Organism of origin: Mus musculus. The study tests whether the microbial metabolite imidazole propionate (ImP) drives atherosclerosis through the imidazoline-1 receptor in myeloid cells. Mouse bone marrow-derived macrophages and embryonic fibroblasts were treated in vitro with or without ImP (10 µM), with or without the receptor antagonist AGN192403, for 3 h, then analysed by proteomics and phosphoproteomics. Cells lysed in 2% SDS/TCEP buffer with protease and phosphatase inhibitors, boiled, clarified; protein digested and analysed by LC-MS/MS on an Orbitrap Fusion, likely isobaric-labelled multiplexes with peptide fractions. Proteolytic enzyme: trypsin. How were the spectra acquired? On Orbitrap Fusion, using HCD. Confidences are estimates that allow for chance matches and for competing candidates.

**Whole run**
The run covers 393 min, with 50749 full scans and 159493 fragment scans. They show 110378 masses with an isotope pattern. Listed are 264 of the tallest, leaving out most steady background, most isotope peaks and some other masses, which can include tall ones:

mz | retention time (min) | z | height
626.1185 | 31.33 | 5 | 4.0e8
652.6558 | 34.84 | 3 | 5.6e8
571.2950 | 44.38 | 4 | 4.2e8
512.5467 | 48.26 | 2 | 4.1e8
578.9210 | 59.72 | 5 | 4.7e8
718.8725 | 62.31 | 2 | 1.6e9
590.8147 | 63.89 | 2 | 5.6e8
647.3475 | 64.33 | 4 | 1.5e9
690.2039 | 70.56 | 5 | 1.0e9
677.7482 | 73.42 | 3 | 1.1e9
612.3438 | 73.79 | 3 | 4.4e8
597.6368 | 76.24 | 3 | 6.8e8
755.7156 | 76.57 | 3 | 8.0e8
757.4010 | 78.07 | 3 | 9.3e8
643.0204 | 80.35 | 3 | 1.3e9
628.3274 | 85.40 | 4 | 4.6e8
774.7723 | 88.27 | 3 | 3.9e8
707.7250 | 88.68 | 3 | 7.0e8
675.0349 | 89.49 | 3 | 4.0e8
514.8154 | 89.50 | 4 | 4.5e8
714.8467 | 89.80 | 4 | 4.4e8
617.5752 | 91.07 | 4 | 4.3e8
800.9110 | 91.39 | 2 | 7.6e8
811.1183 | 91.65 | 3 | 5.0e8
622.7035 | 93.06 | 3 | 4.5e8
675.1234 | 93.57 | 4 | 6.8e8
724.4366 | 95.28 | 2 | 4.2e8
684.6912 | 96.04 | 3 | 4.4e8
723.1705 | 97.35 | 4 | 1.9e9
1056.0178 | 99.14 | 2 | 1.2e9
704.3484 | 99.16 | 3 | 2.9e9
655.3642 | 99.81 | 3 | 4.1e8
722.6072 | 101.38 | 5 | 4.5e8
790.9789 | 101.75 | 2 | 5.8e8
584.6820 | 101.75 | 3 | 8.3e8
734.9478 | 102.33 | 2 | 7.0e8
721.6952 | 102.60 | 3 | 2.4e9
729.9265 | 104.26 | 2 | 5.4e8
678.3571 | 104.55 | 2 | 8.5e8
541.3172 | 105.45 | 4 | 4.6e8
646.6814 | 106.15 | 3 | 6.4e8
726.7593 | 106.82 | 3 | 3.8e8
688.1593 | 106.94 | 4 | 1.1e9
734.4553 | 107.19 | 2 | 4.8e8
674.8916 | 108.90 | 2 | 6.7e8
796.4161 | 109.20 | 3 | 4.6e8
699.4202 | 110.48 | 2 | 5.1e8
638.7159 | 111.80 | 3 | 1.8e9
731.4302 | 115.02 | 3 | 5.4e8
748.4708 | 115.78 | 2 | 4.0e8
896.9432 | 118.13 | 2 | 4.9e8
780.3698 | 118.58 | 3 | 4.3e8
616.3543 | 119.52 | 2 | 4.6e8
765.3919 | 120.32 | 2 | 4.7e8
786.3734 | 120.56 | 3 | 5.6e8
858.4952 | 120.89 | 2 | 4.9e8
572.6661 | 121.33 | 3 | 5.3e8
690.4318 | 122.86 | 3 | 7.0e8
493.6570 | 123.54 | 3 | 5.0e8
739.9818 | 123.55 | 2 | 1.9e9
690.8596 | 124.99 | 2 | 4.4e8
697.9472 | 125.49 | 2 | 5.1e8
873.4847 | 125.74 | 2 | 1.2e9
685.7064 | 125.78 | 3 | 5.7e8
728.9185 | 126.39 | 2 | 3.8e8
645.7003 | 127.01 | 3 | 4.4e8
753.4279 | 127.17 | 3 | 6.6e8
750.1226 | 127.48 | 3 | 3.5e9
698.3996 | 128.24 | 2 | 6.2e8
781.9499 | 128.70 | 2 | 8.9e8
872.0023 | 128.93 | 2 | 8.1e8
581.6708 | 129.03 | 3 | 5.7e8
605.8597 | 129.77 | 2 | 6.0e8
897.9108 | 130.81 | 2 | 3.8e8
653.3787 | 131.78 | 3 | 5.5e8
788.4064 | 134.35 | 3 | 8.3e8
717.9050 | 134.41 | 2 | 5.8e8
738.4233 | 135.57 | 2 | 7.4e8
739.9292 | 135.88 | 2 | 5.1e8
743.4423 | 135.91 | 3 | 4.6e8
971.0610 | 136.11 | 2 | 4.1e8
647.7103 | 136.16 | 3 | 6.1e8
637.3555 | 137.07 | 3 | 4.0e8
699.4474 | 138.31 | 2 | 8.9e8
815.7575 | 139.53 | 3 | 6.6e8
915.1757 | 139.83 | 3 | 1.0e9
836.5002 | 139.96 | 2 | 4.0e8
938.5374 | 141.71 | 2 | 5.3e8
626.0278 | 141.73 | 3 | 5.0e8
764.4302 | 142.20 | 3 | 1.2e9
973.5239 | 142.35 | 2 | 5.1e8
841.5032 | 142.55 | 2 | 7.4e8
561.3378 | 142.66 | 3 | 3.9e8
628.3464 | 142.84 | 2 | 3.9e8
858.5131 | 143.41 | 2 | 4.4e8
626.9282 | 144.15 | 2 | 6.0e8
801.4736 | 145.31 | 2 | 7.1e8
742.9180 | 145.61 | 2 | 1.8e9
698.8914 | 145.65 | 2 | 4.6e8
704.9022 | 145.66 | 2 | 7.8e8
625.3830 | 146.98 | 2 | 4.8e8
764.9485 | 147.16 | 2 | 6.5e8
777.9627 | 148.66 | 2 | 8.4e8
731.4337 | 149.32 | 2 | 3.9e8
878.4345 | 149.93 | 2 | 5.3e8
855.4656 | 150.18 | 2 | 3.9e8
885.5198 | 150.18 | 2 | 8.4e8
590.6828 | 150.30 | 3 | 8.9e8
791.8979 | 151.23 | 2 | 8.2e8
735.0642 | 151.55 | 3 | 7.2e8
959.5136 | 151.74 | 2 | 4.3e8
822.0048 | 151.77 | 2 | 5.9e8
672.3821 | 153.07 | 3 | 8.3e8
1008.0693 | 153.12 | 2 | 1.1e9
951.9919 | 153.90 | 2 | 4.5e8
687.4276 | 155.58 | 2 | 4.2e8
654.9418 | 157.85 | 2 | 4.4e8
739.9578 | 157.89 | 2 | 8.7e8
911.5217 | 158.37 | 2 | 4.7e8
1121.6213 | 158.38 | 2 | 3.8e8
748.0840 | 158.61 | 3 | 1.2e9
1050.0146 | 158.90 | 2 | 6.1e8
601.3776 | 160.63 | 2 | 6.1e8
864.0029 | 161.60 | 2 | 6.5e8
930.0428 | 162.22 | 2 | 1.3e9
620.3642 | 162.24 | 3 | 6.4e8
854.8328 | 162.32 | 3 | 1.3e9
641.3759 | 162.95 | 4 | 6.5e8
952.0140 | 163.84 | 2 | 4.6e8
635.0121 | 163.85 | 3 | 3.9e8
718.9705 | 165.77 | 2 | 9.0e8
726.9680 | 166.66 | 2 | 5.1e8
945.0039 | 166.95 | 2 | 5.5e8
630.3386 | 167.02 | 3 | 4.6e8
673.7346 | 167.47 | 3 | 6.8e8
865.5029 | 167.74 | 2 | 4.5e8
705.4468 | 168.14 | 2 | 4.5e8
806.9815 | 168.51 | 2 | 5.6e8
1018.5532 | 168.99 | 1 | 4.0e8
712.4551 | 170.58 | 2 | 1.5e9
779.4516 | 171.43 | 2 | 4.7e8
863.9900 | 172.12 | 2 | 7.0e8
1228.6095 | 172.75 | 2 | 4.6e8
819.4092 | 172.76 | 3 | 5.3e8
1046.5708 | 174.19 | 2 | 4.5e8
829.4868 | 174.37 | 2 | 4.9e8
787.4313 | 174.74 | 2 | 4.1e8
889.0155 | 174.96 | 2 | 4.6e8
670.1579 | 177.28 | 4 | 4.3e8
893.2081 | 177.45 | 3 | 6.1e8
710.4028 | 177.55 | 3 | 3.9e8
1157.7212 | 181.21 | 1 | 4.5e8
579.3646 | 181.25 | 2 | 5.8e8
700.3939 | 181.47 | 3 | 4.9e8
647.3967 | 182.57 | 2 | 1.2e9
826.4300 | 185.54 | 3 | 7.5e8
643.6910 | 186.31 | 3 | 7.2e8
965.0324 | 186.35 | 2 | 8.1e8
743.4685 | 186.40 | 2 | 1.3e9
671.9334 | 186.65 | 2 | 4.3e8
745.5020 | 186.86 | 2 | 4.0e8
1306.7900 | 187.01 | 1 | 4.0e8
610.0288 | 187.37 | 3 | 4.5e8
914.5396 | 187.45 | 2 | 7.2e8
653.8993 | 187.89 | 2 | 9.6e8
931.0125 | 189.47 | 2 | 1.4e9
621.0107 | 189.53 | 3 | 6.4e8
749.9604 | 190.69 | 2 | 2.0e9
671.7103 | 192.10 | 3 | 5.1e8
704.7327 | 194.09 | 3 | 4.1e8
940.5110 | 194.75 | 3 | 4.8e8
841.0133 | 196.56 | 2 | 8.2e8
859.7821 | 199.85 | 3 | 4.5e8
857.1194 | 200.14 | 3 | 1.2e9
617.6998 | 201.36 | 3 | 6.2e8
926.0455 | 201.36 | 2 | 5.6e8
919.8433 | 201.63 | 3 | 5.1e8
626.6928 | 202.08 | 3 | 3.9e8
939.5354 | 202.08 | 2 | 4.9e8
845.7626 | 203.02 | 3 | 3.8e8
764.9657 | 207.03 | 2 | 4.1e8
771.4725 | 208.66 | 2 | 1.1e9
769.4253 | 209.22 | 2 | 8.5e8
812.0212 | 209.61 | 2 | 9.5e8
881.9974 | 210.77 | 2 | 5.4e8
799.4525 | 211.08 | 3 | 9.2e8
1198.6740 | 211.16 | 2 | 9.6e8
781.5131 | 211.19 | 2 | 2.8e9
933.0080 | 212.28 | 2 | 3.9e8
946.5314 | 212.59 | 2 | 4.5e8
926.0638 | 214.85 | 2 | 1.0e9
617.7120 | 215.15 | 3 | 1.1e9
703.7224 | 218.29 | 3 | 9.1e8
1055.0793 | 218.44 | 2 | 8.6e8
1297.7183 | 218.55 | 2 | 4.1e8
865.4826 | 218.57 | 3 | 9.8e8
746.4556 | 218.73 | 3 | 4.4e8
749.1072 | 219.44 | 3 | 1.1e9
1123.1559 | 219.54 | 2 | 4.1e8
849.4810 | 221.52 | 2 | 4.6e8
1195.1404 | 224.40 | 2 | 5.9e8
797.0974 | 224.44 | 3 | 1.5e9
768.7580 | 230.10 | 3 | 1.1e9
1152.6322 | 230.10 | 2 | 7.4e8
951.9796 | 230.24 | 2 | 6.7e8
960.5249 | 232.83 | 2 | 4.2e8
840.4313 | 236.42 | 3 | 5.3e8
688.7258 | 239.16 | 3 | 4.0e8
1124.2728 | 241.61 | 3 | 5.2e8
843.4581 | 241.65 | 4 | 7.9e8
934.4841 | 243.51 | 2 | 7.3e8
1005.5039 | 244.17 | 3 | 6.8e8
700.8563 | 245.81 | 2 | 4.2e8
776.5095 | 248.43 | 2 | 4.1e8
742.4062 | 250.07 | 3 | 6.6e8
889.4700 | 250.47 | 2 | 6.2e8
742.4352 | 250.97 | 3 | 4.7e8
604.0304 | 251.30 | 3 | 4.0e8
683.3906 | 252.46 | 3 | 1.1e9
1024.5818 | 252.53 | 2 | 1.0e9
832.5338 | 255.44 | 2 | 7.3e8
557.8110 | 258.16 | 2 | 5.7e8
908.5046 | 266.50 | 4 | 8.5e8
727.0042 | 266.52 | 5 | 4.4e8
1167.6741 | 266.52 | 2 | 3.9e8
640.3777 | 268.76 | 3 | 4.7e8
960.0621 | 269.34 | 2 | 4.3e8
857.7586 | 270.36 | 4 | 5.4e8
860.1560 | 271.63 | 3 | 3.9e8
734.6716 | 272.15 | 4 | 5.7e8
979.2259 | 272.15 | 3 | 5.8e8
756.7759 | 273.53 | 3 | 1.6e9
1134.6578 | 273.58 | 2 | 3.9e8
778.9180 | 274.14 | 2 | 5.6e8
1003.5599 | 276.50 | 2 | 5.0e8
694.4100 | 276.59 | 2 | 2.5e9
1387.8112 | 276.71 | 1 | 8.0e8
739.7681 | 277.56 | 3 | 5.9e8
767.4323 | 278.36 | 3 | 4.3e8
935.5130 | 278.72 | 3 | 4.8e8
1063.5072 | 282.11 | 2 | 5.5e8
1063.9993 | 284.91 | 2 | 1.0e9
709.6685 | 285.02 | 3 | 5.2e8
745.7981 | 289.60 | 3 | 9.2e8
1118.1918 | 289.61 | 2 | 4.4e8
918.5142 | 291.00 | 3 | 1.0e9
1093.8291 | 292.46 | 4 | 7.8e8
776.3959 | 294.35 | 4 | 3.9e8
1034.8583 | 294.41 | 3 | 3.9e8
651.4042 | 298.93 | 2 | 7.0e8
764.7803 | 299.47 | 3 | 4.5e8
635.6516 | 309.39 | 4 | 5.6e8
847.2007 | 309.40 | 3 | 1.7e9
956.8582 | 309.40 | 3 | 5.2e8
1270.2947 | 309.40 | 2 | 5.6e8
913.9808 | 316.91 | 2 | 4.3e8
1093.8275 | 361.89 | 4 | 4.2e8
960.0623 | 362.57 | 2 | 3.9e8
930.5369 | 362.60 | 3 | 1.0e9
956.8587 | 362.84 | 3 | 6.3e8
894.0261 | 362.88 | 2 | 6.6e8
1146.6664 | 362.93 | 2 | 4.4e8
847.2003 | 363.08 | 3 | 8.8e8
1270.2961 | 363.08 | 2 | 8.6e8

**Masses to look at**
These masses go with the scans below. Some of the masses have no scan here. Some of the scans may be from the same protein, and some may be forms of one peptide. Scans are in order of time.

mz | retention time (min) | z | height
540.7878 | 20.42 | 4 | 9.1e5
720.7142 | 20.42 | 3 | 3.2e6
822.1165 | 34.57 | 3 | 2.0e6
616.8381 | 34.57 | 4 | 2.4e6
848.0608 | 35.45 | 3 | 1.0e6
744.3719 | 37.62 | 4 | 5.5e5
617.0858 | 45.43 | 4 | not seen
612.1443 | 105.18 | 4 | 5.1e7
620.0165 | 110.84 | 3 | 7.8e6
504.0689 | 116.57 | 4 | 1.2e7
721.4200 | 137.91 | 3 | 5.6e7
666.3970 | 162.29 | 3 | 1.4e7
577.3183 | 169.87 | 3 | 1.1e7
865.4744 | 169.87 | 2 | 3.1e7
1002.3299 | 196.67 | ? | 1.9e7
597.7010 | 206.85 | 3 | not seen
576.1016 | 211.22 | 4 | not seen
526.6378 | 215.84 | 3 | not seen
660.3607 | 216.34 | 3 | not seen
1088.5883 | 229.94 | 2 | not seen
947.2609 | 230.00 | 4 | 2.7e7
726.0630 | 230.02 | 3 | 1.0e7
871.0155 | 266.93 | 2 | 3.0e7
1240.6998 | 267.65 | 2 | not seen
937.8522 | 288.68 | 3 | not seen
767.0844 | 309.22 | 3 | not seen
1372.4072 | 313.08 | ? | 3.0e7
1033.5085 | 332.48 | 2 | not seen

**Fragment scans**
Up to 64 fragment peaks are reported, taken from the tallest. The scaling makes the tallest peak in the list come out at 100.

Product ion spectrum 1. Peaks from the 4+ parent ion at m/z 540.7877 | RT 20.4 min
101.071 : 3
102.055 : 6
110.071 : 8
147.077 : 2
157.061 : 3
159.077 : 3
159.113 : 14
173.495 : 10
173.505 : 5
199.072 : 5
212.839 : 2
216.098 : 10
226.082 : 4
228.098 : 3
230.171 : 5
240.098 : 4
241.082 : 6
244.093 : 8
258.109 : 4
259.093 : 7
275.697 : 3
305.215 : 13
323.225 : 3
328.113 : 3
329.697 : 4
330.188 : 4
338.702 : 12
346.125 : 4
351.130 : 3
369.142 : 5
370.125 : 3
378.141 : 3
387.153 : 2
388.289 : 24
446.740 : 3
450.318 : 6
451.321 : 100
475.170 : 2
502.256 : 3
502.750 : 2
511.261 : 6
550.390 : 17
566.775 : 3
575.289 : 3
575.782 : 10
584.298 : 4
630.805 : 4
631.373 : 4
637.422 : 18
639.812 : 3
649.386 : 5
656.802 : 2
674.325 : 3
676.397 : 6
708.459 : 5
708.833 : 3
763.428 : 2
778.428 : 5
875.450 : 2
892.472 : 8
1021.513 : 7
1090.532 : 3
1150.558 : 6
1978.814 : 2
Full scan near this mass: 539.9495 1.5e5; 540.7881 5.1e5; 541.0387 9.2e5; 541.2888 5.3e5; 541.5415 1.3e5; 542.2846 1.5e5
Matched peaks: {"y1": 451.32, "y2": 550.39, "y2 2+": 275.70, "y3": 637.42, "y4": 708.46, "b2": 244.09, "b3": 676.40, "b3 2+": 338.70, "b4": 763.43, "b5": 892.47, "b5 2+": 446.74, "b6": 1021.51, "b6 2+": 511.26, "b7": 1150.56, "b7 2+": 575.78, "b8 2+": 639.81, "b2-H2O": 226.08, "b3-H2O 2+": 329.70, "b3-NH3 2+": 330.19, "b5-NH3": 875.45, "b6-H2O 2+": 502.26, "b6-NH3 2+": 502.75, "b7-H2O 2+": 566.78, "b8-H2O 2+": 630.81, "b9-H2O 2+": 674.33, "a2": 216.10, "SA internal": 159.08, "EQ-H2O internal": 240.10, "EE-H2O internal": 241.08, "EQ internal": 258.11, "EE internal": 259.09, "SEE-H2O internal": 328.11, "SEE internal": 346.13, "EEQ-H2O internal": 369.14, "EEQ internal": 387.15, "SEEE internal": 475.17, "EK(+304.21)S-H2O internal": 631.37, "EK(+304.21)S internal": 649.39, "EK(+304.21)SE internal": 778.43, "imm(Q)": 101.07, "imm(E)": 102.06, "tag ion": 305.22}
Peptide call: NEK(+304.21)SEEEQSSASVK(+304.21)
Reliability: almost certain, 99%
Competing matches: none

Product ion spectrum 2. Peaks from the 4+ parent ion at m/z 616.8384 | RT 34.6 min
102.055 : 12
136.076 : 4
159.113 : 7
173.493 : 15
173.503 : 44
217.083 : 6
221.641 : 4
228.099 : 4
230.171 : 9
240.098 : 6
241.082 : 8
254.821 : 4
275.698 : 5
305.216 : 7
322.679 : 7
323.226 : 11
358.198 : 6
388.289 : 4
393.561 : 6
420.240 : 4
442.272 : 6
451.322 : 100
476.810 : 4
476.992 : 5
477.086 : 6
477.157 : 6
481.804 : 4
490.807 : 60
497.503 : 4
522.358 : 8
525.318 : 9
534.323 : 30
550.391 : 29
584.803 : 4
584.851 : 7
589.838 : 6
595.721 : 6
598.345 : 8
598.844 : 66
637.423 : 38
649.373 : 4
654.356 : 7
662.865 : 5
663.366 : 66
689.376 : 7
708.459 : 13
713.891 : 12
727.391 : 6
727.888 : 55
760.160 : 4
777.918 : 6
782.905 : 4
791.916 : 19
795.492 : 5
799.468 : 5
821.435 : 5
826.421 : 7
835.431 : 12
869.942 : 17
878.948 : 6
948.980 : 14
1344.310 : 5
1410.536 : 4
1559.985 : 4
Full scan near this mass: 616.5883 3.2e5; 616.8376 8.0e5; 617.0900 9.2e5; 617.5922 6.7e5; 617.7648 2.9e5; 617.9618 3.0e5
Against scan 1, the neutral mass is about 304.20 Da heavier. Shared peaks include scan 1's y1, y2, y2 2+, y3 and y4. Moved by the same mass, divided by the ion's charge: that scan's b3 2+ to 490.81, b5 2+ to 598.84, b6 2+ to 663.37, b7 2+ to 727.89, b8 2+ to 791.92.
Matched peaks: {"y1": 451.32, "y2": 550.39, "y2 2+": 275.70, "y3": 637.42, "y4": 708.46, "y5": 795.49, "b3 2+": 490.81, "b4 2+": 534.32, "b5 2+": 598.84, "b6 2+": 663.37, "b7 2+": 727.89, "b8 2+": 791.92, "b9 2+": 835.43, "b10 2+": 878.95, "b3-H2O 2+": 481.80, "b4-H2O 2+": 525.32, "b5-H2O 2+": 589.84, "b6-H2O 2+": 654.36, "b8-H2O 2+": 782.91, "b9-H2O 2+": 826.42, "b10-H2O 2+": 869.94, "b12-H2O 2+": 948.98, "SE internal": 217.08, "imm(E)": 102.06, "tag ion": 305.22}
Peptide call: (+304.21)-NEK(+304.21)SEEEQSSASVK(+304.21)
Reliability: almost certain, 99%
Competing matches: none

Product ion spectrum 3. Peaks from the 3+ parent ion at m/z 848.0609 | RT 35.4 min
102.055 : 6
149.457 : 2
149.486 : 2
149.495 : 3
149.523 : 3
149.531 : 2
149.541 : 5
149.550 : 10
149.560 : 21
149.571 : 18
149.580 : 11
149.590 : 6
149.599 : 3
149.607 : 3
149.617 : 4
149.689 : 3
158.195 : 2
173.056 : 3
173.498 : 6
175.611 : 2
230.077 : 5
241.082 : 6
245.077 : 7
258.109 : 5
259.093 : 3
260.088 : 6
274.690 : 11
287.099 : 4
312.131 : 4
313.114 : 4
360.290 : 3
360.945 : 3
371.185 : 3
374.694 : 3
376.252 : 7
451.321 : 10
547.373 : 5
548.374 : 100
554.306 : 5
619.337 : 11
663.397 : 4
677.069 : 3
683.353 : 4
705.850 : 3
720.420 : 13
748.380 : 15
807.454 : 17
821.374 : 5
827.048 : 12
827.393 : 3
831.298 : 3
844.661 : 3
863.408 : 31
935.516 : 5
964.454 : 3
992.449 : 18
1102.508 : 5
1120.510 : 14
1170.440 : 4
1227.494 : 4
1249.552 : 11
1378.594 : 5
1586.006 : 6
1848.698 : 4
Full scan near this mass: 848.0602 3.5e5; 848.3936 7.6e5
Matched peaks: {"y1": 451.32, "y2": 548.37, "y2 2+": 274.69, "y3": 663.40, "y4": 720.42, "y5": 807.45, "y7": 935.52, "b1": 376.25, "b3": 619.34, "b4": 748.38, "b5": 863.41, "b6": 992.45, "b7": 1120.51, "b8": 1249.55, "b9": 1378.59, "b7-H2O": 1102.51, "a6": 964.45, "GD internal": 173.06, "GGD internal": 230.08, "EE-H2O internal": 241.08, "ED internal": 245.08, "EQ internal": 258.11, "EE internal": 259.09, "SGD internal": 260.09, "GGDG internal": 287.10, "imm(E)": 102.06}
Peptide call: (+304.21)-ANEEDEQEEGGDGASGDPK(+304.21)
Reliability: almost certain, 99%
Competing matches: none

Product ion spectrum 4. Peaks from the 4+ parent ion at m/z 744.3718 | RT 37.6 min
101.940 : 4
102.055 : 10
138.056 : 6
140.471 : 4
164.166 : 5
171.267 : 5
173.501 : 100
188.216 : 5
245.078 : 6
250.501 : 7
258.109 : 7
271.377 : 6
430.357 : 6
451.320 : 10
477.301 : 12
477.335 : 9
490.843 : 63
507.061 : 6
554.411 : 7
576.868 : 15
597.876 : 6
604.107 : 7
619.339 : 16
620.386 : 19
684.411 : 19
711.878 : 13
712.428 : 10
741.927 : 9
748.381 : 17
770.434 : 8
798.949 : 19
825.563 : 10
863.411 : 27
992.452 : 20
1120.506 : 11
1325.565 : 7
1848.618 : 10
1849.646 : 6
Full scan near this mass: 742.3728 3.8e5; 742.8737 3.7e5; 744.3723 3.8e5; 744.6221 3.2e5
Against scan 3, the neutral mass is about 432.30 Da heavier. The peaks in common include that scan's b3, b4, b5, b6, b7 and y1. Moved by the same mass, divided by the ion's charge: scan 3's y2 2+ to 490.84 (y3 2+ here).
Matched peaks: {"y1": 451.32, "y3 2+": 490.84, "y5 2+": 576.87, "y6 2+": 620.39, "y8 2+": 684.41, "y9 2+": 741.93, "y10 2+": 770.43, "y11 2+": 798.95, "b3": 619.34, "b4": 748.38, "b5": 863.41, "b6": 992.45, "b7": 1120.51, "ED internal": 245.08, "EQ internal": 258.11, "imm(E)": 102.06}
Peptide call: (+304.21)-ANEEDEQEEGGDGASGDPK(+304.21)K(+304.21)
Reliability: almost certain, 99%
Competing matches: none

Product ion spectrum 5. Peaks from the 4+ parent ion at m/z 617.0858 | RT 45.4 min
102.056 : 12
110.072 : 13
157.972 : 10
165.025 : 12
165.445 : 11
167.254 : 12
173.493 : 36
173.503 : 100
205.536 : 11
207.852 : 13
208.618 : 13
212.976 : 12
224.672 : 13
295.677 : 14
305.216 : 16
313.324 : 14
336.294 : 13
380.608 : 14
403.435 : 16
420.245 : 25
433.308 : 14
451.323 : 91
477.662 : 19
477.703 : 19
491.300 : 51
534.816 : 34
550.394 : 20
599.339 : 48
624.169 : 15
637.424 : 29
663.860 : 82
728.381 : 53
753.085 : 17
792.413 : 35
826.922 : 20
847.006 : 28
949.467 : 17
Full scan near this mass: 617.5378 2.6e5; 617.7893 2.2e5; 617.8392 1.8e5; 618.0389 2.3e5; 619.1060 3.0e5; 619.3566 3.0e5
Relative to scan 2, this peptide measures about 0.99 Da heavier. Shared peaks include scan 2's y1, y2 and y3. Moved by the same mass, divided by the ion's charge: that scan's b3 2+ to 491.30, b4 2+ to 534.82, b5 2+ to 599.34, b6 2+ to 663.86, b7 2+ to 728.38.
Matched peaks: {"y1": 451.32, "y2": 550.39, "y3": 637.42, "b1": 420.25, "b3 2+": 491.30, "b4 2+": 534.82, "b5 2+": 599.34, "b6 2+": 663.86, "b7 2+": 728.38, "b8 2+": 792.41, "b9-H2O 2+": 826.92, "b12-H2O 2+": 949.47, "imm(E)": 102.06, "tag ion": 305.22}
Peptide call: (+304.21)-N(+0.98)EK(+304.21)SEEEQSSASVK(+304.21)
Reliability: almost certain, 99%
Competing matches: none

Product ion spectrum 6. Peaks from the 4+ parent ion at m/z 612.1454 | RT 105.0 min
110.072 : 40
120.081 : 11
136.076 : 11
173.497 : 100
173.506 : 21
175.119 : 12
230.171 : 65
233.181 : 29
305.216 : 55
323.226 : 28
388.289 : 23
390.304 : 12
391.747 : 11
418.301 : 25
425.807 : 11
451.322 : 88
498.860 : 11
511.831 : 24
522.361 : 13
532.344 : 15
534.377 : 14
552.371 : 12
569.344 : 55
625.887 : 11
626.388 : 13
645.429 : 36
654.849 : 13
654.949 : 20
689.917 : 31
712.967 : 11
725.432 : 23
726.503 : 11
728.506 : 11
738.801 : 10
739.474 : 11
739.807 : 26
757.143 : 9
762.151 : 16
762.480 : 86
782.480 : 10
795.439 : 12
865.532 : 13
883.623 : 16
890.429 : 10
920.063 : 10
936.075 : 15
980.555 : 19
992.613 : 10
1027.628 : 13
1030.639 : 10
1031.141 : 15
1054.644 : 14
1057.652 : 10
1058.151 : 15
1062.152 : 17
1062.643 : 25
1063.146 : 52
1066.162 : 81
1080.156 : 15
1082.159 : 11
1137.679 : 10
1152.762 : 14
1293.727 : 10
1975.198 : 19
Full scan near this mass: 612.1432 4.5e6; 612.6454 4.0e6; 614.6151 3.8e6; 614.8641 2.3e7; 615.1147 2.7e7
Matched peaks: {"y1": 451.32, "y2": 883.62, "y3 2+": 498.86, "y4 2+": 534.38, "y6 2+": 654.95, "b1": 418.30, "b2 2+": 425.81, "b4 2+": 511.83, "b5": 1137.68, "b5 2+": 569.34, "b6 2+": 625.89, "b7 2+": 689.92, "b8 2+": 725.43, "a1": 390.30, "tag ion": 305.22, "b6 2+ isotope": 626.39}
Peptide call: (+304.21)-LK(+304.21)GDDLQAIK(+304.21)K(+304.21)
Reliability: almost certain, 99%
Competing matches: none

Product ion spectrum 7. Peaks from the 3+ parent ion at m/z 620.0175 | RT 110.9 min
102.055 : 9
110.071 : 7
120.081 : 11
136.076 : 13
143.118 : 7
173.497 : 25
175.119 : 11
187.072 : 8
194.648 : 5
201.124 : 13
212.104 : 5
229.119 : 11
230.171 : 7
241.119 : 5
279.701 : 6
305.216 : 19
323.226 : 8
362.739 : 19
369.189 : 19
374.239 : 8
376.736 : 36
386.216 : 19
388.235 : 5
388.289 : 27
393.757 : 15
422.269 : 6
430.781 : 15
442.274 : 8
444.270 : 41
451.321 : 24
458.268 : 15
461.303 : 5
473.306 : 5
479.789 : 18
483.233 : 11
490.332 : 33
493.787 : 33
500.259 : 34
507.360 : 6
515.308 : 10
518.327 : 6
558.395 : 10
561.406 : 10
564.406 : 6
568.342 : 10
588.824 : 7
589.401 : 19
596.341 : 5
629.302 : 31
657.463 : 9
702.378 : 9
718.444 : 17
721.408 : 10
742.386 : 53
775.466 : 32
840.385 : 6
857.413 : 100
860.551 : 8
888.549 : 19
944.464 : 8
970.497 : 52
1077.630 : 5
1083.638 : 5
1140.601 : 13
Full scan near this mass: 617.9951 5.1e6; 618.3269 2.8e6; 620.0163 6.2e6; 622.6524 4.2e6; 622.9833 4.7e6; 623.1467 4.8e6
Matched peaks: {"y1": 175.12, "y3": 386.22, "y4": 500.26, "y5": 629.30, "y6": 742.39, "y7": 857.41, "y8": 970.50, "y10": 1140.60, "b2": 490.33, "b3": 589.40, "b4": 718.44, "b5": 775.47, "b5 2+": 388.24, "b6": 888.55, "y3-NH3": 369.19, "y4-NH3": 483.23, "y7-NH3": 840.39, "b2-NH3": 473.31, "a3": 561.41, "a6": 860.55, "EG internal": 187.07, "VE-CO internal": 201.12, "NP internal": 212.10, "VE internal": 229.12, "imm(E)": 102.06, "tag ion": 305.22}
Peptide call: K(+304.21)GVEGLIDIENPNR
Reliability: highly likely, 90%
Competing matches: (+304.21)-KGVEGLIDIENPNR - less likely, 5%

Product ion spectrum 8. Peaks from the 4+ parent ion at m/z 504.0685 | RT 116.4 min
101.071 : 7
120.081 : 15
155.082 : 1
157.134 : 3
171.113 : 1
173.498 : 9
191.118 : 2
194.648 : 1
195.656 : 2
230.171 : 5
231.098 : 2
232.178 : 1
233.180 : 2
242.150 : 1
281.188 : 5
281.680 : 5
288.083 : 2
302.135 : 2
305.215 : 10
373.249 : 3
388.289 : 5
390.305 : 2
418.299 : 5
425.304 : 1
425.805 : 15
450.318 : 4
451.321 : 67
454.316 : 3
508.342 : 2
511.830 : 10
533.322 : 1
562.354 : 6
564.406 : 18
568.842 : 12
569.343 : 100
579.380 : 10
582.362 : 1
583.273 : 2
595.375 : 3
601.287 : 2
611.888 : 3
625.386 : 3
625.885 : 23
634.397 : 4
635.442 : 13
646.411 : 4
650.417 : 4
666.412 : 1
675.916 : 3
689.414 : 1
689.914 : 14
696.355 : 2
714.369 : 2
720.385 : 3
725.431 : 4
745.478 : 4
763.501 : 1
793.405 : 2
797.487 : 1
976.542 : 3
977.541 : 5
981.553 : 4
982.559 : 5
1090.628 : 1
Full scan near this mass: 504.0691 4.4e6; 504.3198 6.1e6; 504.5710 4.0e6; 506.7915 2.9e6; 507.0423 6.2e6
Relative to scan 6, the neutral mass is about 432.31 Da lighter. Recurring here: scan 6's b1, b2 2+, b4 2+, b5 2+, b6 2+, b7 2+, b8 2+ and y1.
Matched peaks: {"y1": 451.32, "y2": 564.41, "y3": 635.44, "y4": 763.50, "b1": 418.30, "b2 2+": 425.81, "b3 2+": 454.32, "b4 2+": 511.83, "b5 2+": 569.34, "b6 2+": 625.89, "b7 2+": 689.91, "b8 2+": 725.43, "a1": 390.31, "LQ internal": 242.15, "GDD internal": 288.08, "K(+304.21)GDD internal": 720.39, "imm(Q)": 101.07, "tag ion": 305.22}
Peptide call: (+304.21)-LK(+304.21)GDDLQAIK(+304.21)
Reliability: almost certain, 99%
Competing matches: none

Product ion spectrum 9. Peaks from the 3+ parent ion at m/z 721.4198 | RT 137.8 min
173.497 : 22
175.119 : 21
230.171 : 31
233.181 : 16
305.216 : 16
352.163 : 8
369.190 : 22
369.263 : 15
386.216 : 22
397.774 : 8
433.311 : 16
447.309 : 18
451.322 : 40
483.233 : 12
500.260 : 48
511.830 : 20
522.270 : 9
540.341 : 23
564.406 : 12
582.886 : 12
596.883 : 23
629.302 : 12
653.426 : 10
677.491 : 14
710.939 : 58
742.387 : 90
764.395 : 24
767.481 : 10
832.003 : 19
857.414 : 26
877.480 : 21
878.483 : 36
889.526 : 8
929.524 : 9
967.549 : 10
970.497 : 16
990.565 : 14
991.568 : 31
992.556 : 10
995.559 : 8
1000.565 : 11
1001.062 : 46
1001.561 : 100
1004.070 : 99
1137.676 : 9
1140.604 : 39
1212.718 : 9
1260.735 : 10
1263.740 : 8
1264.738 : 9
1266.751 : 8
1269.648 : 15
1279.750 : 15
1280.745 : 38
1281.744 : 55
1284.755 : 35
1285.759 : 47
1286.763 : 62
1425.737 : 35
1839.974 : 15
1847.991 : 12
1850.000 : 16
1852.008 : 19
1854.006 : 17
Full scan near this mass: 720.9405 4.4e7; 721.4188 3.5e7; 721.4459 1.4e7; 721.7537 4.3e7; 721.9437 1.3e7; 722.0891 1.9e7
Relative to scan 7, the neutral mass is about 304.21 Da heavier. Recurring here: scan 7's y1, y3, y4, y5, y6, y7, y8 and y10. Shifted by that mass, divided by the ion's charge: scan 7's b5 2+ to 540.34.
Matched peaks: {"y1": 175.12, "y3": 386.22, "y4": 500.26, "y5": 629.30, "y6": 742.39, "y7": 857.41, "y8": 970.50, "y10": 1140.60, "y11": 1269.65, "y13": 1425.74, "b1 2+": 369.26, "b2 2+": 397.77, "b3 2+": 447.31, "b4 2+": 511.83, "b5 2+": 540.34, "b6 2+": 596.88, "b7 2+": 653.43, "b8 2+": 710.94, "b9 2+": 767.48, "b10 2+": 832.00, "y3-NH3": 369.19, "y4-NH3": 483.23, "tag ion": 305.22}
Peptide call: (+304.21)-K(+304.21)GVEGLIDIENPNR
Reliability: almost certain, 99%
Competing matches: none

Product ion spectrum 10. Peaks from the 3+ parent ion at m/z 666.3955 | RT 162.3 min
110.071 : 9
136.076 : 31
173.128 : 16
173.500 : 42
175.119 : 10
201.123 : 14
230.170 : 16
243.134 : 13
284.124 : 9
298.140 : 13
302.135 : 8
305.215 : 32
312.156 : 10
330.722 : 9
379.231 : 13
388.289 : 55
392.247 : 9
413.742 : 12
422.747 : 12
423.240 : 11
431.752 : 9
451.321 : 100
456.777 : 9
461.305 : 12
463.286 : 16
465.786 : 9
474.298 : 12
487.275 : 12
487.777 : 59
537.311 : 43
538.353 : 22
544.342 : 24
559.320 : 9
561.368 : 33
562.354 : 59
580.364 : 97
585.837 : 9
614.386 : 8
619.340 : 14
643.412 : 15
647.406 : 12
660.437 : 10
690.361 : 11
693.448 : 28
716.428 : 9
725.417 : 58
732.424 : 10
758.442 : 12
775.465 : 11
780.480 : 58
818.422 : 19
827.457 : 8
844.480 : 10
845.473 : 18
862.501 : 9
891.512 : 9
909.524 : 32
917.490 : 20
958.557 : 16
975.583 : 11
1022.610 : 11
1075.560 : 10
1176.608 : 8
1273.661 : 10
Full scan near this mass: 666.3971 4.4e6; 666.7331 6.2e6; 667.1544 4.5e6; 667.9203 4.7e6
Matched peaks: {"y1": 451.32, "y2": 580.36, "y3": 693.45, "y4": 780.48, "y5": 909.52, "y6": 1022.61, "b2": 561.37, "b3": 660.44, "b3 2+": 330.72, "b4": 775.47, "b5": 862.50, "b5 2+": 431.75, "b6": 975.58, "y2-H2O": 562.35, "y5-H2O": 891.51, "b2-NH3": 544.34, "b3-NH3": 643.41, "b4-NH3": 758.44, "b4-H2O 2+": 379.23, "b5-H2O": 844.48, "b5-NH3": 845.47, "b5-H2O 2+": 422.75, "b5-NH3 2+": 423.24, "b6-NH3": 958.56, "SL-CO internal": 173.13, "SL internal": 201.12, "LE internal": 243.13, "VDS-H2O internal": 284.12, "VDS internal": 302.14, "K(+304.21)VD internal": 647.41, "tag ion": 305.22}
Peptide call: QK(+304.21)VDSLLESLEK(+304.21)
Reliability: almost certain, 99%
Competing matches: none

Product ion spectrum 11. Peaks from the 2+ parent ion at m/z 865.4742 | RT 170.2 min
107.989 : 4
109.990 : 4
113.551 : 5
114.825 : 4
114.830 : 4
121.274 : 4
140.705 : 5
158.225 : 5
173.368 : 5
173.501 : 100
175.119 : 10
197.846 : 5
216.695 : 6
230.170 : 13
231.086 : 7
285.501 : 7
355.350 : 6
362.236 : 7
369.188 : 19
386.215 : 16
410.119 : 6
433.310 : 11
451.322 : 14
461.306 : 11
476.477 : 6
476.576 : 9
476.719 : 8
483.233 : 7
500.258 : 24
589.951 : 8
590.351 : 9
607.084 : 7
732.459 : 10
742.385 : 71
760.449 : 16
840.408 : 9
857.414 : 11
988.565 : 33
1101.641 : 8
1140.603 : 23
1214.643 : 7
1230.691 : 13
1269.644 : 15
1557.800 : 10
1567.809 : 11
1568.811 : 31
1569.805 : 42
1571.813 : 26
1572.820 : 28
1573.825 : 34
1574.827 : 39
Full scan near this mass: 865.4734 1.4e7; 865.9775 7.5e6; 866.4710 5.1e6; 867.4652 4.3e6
Compared with scan 7, this peptide measures about 128.10 Da lighter. Shared peaks include scan 7's y1, y3, y4, y6, y7 and y10. Moved by the same mass: that scan's b2 to 362.24 (b1 here), b3 to 461.31 (b2 here), b4 to 590.35 (b3 here), b6 to 760.45 (b5 here).
Matched peaks: {"y1": 175.12, "y3": 386.22, "y4": 500.26, "y6": 742.39, "y7": 857.41, "y10": 1140.60, "y11": 1269.64, "b1": 362.24, "b2": 461.31, "b3": 590.35, "b5": 760.45, "b7": 988.57, "b8": 1101.64, "b9": 1230.69, "y3-NH3": 369.19, "y4-NH3": 483.23, "a2": 433.31, "a5": 732.46}
Peptide call: (+304.21)-GVEGLIDIENPNR
Reliability: almost certain, 99%
Competing matches: none

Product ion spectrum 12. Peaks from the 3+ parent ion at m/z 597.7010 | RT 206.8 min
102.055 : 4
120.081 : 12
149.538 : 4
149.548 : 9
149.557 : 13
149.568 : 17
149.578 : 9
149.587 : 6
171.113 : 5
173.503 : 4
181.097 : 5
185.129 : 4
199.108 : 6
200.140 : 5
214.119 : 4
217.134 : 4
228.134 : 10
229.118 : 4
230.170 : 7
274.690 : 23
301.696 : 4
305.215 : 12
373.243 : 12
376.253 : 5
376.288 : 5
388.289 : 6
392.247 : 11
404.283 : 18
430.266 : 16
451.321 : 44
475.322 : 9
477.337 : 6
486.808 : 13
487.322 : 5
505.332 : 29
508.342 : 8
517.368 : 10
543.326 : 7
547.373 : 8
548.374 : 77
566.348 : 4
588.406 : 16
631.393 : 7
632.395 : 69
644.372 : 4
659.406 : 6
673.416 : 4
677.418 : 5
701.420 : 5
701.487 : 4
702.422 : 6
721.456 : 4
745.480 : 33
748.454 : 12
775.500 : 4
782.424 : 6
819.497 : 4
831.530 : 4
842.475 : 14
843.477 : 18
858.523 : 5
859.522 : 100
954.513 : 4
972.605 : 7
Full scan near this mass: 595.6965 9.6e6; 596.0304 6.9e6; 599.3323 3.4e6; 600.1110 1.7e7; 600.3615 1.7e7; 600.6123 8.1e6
Matched peaks: {"y1": 451.32, "y2": 548.37, "y2 2+": 274.69, "y3": 677.42, "y4": 748.45, "y5": 819.50, "b1": 404.28, "b2": 517.37, "b3": 632.40, "b4": 745.48, "b5": 859.52, "b6": 972.61, "y3-H2O": 659.41, "a1": 376.29, "a5": 831.53, "LA internal": 185.13, "IN-CO internal": 200.14, "IN internal": 228.13, "LD internal": 229.12, "imm(E)": 102.06, "tag ion": 305.22}
Peptide call: (+304.21)-VLDINLAAEPK(+304.21)
Reliability: almost certain, 99%
Competing matches: none

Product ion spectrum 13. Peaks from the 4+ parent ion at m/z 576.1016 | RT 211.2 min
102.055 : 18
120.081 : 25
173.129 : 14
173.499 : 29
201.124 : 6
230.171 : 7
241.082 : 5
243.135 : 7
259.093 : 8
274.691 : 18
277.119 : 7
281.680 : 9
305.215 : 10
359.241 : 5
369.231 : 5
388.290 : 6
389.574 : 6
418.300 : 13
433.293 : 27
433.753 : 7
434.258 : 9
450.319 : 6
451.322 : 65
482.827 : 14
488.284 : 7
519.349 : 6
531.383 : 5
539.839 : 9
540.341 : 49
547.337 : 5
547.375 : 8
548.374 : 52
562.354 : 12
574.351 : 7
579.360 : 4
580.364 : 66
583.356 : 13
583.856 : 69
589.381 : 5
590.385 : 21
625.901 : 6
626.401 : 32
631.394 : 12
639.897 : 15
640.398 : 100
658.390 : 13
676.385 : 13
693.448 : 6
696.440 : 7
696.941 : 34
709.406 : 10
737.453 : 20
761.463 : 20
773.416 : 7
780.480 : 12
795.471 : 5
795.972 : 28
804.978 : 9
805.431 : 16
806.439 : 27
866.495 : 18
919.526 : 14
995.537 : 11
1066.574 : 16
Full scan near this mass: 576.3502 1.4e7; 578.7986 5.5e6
Against scan 10, this peptide measures about 304.21 Da heavier. Recurring here: scan 10's y1, y2, y3 and y4. Moved by the same mass, divided by the ion's charge: that scan's b3 2+ to 482.83, b5 2+ to 583.86.
Matched peaks: {"y1": 451.32, "y2": 580.36, "y3": 693.45, "y4": 780.48, "b2 2+": 433.29, "b3 2+": 482.83, "b4 2+": 540.34, "b5 2+": 583.86, "b6 2+": 640.40, "b7 2+": 696.94, "b8 2+": 761.46, "b9 2+": 804.98, "y2-H2O": 562.35, "y2-H2O 2+": 281.68, "b6-H2O 2+": 631.39, "b9-H2O 2+": 795.97, "SL-CO internal": 173.13, "SL internal": 201.12, "LE internal": 243.14, "imm(E)": 102.06, "tag ion": 305.22}
Peptide call: (+304.21)-QK(+304.21)VDSLLESLEK(+304.21)
Reliability: almost certain, 99%
Competing matches: none
Probable second peptide in the scan: (+304.21)-LTAFEEAIPK(+304.21)/3 at m/z 576.35, with b2 519.35, y2 548.37, b3 590.39, b4 737.45, b5 866.50, b6 995.54, b7 1066.57

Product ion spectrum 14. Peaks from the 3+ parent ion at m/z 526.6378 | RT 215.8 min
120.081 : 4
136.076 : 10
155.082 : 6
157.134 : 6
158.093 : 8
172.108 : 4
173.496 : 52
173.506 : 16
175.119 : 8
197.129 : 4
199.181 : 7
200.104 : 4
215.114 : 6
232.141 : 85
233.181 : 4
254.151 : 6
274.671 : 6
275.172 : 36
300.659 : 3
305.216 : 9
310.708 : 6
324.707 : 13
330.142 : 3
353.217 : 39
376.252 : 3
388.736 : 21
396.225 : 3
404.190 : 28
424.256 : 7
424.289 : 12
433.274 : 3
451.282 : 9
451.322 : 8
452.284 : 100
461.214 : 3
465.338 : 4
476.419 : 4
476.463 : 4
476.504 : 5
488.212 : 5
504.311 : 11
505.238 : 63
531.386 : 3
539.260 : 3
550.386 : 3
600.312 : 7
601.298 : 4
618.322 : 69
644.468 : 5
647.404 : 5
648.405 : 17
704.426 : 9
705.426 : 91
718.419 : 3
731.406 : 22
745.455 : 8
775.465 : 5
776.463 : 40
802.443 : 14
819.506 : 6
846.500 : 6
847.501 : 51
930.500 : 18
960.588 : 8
Matched peaks: {"y1": 175.12, "y2": 232.14, "y4": 404.19, "y5": 505.24, "y6": 618.32, "y7": 731.41, "y8": 802.44, "y10": 930.50, "b1": 452.28, "b3": 648.41, "b4": 705.43, "b5": 776.46, "b6": 847.50, "b7": 960.59, "y1-NH3": 158.09, "y2-NH3": 215.11, "y3-NH3": 330.14, "y5-NH3": 488.21, "y6-H2O": 600.31, "y6-NH3": 601.30, "y6-H2O 2+": 300.66, "a1": 424.29, "a6": 819.51, "PV internal": 197.13, "GAA internal": 200.10, "PVG internal": 254.15, "PVGAA internal": 396.23, "imm(F)": 120.08, "tag ion": 305.22}
Peptide call: (+304.21)-FPVGAALLTGDGR
Reliability: almost certain, 99%
Competing matches: none

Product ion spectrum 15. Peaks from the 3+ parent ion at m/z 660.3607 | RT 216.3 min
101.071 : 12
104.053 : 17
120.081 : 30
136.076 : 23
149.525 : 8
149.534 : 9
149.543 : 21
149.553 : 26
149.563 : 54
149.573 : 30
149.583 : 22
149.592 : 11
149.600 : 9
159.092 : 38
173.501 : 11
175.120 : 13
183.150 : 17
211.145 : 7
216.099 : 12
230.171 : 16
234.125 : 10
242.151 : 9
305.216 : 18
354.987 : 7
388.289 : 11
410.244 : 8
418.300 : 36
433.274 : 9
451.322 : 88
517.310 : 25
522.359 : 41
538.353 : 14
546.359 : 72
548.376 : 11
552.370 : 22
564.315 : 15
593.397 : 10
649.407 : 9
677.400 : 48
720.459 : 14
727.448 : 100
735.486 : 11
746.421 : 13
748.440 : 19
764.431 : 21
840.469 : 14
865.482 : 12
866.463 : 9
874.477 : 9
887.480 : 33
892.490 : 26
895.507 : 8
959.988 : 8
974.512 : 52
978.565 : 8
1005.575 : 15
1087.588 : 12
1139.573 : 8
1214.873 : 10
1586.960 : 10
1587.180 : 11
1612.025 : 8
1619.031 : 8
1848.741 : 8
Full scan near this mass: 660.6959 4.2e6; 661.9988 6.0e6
Matched peaks: {"y1": 175.12, "y5": 517.31, "y7": 727.45, "y8": 887.48, "y9": 974.51, "y10": 1087.59, "b1": 418.30, "b2": 546.36, "b3": 677.40, "b4": 764.43, "b5": 892.49, "b6": 1005.58, "b4-H2O": 746.42, "b5-H2O": 874.48, "a3": 649.41, "ALG internal": 242.15, "imm(Q)": 101.07, "imm(M)": 104.05, "tag ion": 305.22}
Peptide call: (+304.21)-LQMSQLSC(+57.02)PITALGR
Reliability: almost certain, 99%
Competing matches: none

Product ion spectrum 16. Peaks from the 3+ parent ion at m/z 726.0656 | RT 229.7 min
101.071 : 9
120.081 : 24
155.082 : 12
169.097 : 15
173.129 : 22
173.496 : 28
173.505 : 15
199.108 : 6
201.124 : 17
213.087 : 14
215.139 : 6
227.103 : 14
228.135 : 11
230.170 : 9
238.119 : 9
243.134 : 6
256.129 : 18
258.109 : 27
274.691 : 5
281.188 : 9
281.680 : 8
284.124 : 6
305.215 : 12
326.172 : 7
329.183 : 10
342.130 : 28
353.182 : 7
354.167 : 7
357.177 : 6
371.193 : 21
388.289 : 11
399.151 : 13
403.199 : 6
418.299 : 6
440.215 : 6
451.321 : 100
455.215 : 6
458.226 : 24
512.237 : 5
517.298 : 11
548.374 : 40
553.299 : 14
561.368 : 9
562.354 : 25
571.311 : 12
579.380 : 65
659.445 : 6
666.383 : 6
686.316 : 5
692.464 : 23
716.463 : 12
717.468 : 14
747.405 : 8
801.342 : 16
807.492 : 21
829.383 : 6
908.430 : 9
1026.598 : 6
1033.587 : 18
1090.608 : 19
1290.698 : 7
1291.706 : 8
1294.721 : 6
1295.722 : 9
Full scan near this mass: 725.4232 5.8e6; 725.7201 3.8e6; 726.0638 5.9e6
Matched peaks: {"y1": 451.32, "y2": 579.38, "y3": 692.46, "y4": 807.49, "y6": 1033.59, "y6 2+": 517.30, "y7": 1090.61, "b2": 201.12, "b3": 329.18, "b4": 458.23, "b5": 571.31, "y2-H2O": 561.37, "y2-NH3": 562.35, "y2-NH3 2+": 281.68, "b4-H2O": 440.22, "b5-H2O": 553.30, "b6-H2O": 666.38, "a2": 173.13, "GP internal": 155.08, "PA internal": 169.10, "PE-CO internal": 199.11, "EL-CO internal": 215.14, "PE internal": 227.10, "VQ internal": 228.14, "PAS-H2O internal": 238.12, "EL internal": 243.13, "PAS internal": 256.13, "QE internal": 258.11, "GPE internal": 284.12, "PED internal": 342.13, "QEL-H2O internal": 353.18, "VQE internal": 357.18, "QEL internal": 371.19, "GPED internal": 399.15, "PASF internal": 403.20, "PEDL internal": 455.22, "imm(Q)": 101.07, "imm(F)": 120.08, "tag ion": 305.22}
Peptide call: TVQELLPASFGPEDLQK(+304.21)
Reliability: almost certain, 99%
Competing matches: none

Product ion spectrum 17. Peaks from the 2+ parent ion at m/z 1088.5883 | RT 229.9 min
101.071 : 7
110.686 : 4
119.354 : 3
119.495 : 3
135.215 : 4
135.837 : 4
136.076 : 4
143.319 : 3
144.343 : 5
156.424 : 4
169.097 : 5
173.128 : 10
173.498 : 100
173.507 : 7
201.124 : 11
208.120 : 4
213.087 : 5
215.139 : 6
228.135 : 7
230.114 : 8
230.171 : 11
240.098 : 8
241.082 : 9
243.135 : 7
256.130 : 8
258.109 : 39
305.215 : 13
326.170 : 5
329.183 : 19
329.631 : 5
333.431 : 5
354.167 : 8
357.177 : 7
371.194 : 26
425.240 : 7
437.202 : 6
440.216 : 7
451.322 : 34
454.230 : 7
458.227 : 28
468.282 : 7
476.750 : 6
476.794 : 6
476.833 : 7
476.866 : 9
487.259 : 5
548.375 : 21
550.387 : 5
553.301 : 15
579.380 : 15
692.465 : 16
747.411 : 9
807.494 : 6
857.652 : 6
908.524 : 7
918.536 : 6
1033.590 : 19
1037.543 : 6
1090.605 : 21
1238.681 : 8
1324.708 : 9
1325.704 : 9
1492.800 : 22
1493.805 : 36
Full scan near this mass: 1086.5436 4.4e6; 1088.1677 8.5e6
The same neutral mass as scan 16, in a different charge state and at about the same time. Shared peaks include that scan's b3, b4, y1, y2, y3, y4, y6 and y7.
Matched peaks: {"y1": 451.32, "y2": 579.38, "y3": 692.47, "y4": 807.49, "y6": 1033.59, "y7": 1090.61, "y9": 1324.71, "y11": 1492.80, "b2": 201.12, "b3": 329.18, "b4": 458.23, "b4-H2O": 440.22, "b5-H2O": 553.30, "a2": 173.13, "PAS internal": 256.13, "VQE internal": 357.18, "QEL internal": 371.19, "imm(Q)": 101.07, "tag ion": 305.22, "y9 isotope": 1325.70, "y11 isotope": 1493.81}
Peptide call: TVQELLPASFGPEDLQK(+304.21)
Reliability: almost certain, 99%
Competing matches: none

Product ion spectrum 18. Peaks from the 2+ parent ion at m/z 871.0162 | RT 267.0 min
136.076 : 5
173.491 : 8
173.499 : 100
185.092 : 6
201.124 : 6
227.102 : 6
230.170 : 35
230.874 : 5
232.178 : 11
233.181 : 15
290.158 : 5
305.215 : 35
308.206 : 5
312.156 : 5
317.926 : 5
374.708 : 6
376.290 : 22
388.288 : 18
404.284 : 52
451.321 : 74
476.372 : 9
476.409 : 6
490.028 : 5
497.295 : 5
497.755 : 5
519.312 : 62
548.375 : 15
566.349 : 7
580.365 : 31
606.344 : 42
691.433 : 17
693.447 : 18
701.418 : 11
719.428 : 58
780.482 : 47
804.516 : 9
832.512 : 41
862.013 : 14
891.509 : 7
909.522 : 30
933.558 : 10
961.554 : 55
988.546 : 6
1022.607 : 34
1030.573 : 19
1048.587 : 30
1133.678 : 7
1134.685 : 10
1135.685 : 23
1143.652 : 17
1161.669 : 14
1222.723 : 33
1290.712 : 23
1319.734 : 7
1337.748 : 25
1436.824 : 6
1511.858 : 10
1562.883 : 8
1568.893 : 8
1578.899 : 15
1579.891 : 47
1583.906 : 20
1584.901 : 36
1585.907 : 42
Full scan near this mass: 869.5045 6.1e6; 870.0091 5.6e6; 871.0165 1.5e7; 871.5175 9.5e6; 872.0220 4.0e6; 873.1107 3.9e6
Against scan 10, the neutral mass is about 256.15 Da lighter. Shared peaks include scan 10's y1, y2, y3, y4, y5 and y6. Moved by the same mass: scan 10's b3 to 404.28 (b1 here), b4 to 519.31 (b2 here), b5 to 606.34 (b3 here), b6 to 719.43 (b4 here).
Matched peaks: {"y1": 451.32, "y2": 580.37, "y3": 693.45, "y4": 780.48, "y5": 909.52, "y6": 1022.61, "y7": 1135.69, "y8": 1222.72, "y9": 1337.75, "b1": 404.28, "b2": 519.31, "b3": 606.34, "b4": 719.43, "b5": 832.51, "b6": 961.55, "b7": 1048.59, "b8": 1161.67, "b9": 1290.71, "y5-H2O": 891.51, "y9-H2O": 1319.73, "b4-H2O": 701.42, "b7-H2O": 1030.57, "b8-H2O": 1143.65, "a1": 376.29, "a4": 691.43, "a5": 804.52, "a6": 933.56, "a8": 1133.68, "parent-H2O 2+": 862.01, "SL internal": 201.12, "tag ion": 305.22}
Peptide call: (+304.21)-VDSLLESLEK(+304.21)
Reliability: almost certain, 99%
Competing matches: none

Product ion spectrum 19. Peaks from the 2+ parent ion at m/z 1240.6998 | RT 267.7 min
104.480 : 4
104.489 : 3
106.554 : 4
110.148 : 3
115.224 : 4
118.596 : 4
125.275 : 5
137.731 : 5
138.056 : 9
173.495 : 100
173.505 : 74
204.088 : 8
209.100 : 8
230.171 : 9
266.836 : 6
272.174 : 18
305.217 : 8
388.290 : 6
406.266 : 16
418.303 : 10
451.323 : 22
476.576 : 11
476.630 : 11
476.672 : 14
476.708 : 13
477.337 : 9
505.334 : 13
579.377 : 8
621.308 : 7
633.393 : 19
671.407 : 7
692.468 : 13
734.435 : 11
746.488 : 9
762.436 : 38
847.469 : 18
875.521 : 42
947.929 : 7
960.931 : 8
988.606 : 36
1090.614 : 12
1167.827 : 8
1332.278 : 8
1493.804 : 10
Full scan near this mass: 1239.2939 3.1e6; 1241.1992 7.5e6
Relative to scan 16, this peptide measures about 304.21 Da heavier. Shared peaks include that scan's y1, y2, y3 and y7. Moved by the same mass: scan 16's b2 to 505.33, b3 to 633.39, b4 to 762.44, b5 to 875.52.
Matched peaks: {"y1": 451.32, "y2": 579.38, "y3": 692.47, "y7": 1090.61, "b1": 406.27, "b2": 505.33, "b3": 633.39, "b4": 762.44, "b5": 875.52, "b6": 988.61, "a2": 477.34, "tag ion": 305.22}
Peptide call: (+304.21)-TVQELLPASFGPEDLQK(+304.21)
Reliability: almost certain, 99%
Competing matches: none

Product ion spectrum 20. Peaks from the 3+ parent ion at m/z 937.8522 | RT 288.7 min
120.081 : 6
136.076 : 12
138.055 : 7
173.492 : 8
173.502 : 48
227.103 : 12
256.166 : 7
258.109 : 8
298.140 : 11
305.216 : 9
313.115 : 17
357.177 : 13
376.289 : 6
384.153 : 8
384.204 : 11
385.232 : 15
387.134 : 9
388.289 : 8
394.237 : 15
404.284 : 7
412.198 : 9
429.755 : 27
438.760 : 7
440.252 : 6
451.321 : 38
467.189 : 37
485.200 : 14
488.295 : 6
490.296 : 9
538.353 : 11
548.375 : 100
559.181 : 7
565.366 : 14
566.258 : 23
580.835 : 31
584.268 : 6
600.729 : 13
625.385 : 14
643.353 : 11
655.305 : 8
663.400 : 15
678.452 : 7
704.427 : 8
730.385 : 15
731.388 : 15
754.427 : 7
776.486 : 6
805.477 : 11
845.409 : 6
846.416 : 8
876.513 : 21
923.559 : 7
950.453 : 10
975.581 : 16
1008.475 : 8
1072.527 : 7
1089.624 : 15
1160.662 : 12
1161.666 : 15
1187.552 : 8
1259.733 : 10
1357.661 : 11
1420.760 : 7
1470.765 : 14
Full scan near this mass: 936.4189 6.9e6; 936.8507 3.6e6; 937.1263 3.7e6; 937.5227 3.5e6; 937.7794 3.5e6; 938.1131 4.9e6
Matched peaks: {"y1": 451.32, "y2": 548.38, "y3": 663.40, "y4": 776.49, "y5": 923.56, "b2": 490.30, "b4": 704.43, "b5": 805.48, "b6": 876.51, "b7": 975.58, "b8": 1089.62, "b9": 1160.66, "b10": 1259.73, "EAG internal": 258.11, "PEA internal": 298.14, "C(+57.02)PE internal": 387.13, "imm(F)": 120.08, "tag ion": 305.22, "b9 isotope": 1161.67}
Peptide call: (+304.21)-GQLTTAVNAVC(+57.02)PEAGLFLDPK(+304.21) at M+2
Reliability: almost certain, 99%
Competing matches: none

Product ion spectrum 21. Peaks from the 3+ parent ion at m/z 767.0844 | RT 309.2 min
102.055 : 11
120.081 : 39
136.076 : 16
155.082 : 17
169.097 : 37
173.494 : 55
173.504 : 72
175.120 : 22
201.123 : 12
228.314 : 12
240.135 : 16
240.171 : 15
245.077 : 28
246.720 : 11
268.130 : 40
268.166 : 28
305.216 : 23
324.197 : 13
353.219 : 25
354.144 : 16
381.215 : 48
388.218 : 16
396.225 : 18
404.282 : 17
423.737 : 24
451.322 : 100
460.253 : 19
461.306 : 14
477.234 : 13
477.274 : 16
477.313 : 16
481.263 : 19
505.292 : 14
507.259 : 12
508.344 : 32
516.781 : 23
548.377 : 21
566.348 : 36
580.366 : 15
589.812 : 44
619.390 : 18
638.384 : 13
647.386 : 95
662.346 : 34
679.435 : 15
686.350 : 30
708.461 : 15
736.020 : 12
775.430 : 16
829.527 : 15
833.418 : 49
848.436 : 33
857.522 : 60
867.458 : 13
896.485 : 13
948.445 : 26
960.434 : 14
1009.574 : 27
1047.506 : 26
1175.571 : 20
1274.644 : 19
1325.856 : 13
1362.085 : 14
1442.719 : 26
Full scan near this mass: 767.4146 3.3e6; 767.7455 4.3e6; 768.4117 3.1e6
Matched peaks: {"y1": 175.12, "y4": 460.25, "y6": 686.35, "y7": 833.42, "y8": 948.45, "y9": 1047.51, "y10": 1175.57, "y11": 1274.64, "y13": 1442.72, "b1": 404.28, "b2": 461.31, "b3": 647.39, "b5": 857.52, "a3": 619.39, "a5": 829.53, "PAV internal": 268.17, "PAVQ internal": 396.23, "imm(E)": 102.06, "imm(F)": 120.08, "tag ion": 305.22}
Peptide call: (+304.21)-VGWPLPAVQVDFPEGIDR
Reliability: almost certain, 99%
Competing matches: none

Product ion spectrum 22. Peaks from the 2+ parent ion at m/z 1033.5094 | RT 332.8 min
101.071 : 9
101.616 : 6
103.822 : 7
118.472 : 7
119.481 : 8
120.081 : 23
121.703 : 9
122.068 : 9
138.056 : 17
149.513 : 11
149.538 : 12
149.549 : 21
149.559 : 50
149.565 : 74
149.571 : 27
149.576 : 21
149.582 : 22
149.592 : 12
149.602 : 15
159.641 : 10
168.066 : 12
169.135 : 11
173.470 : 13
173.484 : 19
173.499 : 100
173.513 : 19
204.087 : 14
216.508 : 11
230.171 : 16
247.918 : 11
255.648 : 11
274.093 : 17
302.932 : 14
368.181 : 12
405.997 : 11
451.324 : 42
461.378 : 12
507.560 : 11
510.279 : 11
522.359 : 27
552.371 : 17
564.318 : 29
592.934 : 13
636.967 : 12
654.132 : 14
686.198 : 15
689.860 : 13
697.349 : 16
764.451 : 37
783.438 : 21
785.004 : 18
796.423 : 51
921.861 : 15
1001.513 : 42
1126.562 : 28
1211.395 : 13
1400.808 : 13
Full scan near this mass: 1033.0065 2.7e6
Matched peaks: nothing assigned
Peptide call: no confident match

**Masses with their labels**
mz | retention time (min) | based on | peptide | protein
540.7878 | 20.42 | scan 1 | NEK(+304.21)SEEEQSSASVK(+304.21) | Hnrnpc
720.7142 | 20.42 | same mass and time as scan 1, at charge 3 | NEK(+304.21)SEEEQSSASVK(+304.21) | Hnrnpc
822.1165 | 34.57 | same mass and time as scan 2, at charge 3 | (+304.21)-NEK(+304.21)SEEEQSSASVK(+304.21) | Hnrnpc
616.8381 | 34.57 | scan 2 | (+304.21)-NEK(+304.21)SEEEQSSASVK(+304.21) | Hnrnpc
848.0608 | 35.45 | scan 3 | (+304.21)-ANEEDEQEEGGDGASGDPK(+304.21) | Pdap1
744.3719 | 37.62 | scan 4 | (+304.21)-ANEEDEQEEGGDGASGDPK(+304.21)K(+304.21) | Pdap1
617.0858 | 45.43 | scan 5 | (+304.21)-N(+0.98)EK(+304.21)SEEEQSSASVK(+304.21) | Hnrnpc
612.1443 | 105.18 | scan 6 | (+304.21)-LK(+304.21)GDDLQAIK(+304.21)K(+304.21) | Hnrnpc
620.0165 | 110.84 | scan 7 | K(+304.21)GVEGLIDIENPNR (site uncertain) | Pdap1
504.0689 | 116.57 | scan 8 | (+304.21)-LK(+304.21)GDDLQAIK(+304.21) | Hnrnpc
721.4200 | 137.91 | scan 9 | (+304.21)-K(+304.21)GVEGLIDIENPNR | Pdap1
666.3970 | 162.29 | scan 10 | QK(+304.21)VDSLLESLEK(+304.21) | Hnrnpc
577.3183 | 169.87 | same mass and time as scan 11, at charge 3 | (+304.21)-GVEGLIDIENPNR | Pdap1
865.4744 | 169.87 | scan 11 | (+304.21)-GVEGLIDIENPNR | Pdap1
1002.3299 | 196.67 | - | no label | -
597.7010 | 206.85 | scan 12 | (+304.21)-VLDINLAAEPK(+304.21) | Hnrnpc
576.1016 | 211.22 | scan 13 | (+304.21)-QK(+304.21)VDSLLESLEK(+304.21) | Hnrnpc
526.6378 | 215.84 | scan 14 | (+304.21)-FPVGAALLTGDGR | Cda
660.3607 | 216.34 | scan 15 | (+304.21)-LQMSQLSC(+57.02)PITALGR | Dhx37
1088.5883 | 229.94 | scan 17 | TVQELLPASFGPEDLQK(+304.21) | Cda
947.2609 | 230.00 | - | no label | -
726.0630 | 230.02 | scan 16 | TVQELLPASFGPEDLQK(+304.21) | Cda
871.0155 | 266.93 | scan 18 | (+304.21)-VDSLLESLEK(+304.21) | Hnrnpc
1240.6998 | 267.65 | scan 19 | (+304.21)-TVQELLPASFGPEDLQK(+304.21) | Cda
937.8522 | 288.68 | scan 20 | (+304.21)-GQLTTAVNAVC(+57.02)PEAGLFLDPK(+304.21) at M+2 | Dhx37
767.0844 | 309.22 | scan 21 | (+304.21)-VGWPLPAVQVDFPEGIDR | Dhx37
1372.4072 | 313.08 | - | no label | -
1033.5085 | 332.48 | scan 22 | no label | -

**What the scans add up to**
- Scans 1, 2, 5, 6, 8, 10, 12, 13 and 18: 6 peptides of Heterogeneous nuclear ribonucleoproteins C1/C2 (Hnrnpc, Q9Z204). These scans cover residues 79-89, 189-199, 206-217 and 238-251 of its 313 residues.
- Scans 3, 4, 7, 9 and 11: 4 peptides of 28 kDa heat- and acid-stable phosphoprotein (Pdap1, Q3UHX2). These scans cover residues 34-53 and 75-88 of its 181 residues.
- Scans 14, 16, 17 and 19: 2 peptides of Cytidine deaminase (Cda, P56389). These scans cover residues 36-48 and 128-144 of its 146 residues.
- Scans 15, 20 and 21: 3 peptides of DEAH (Asp-Glu-Ala-His) box polypeptide 37 (Dhx37, Q6NZL1). These scans cover residues 752-766, 886-906 and 1036-1053 of its 1150 residues.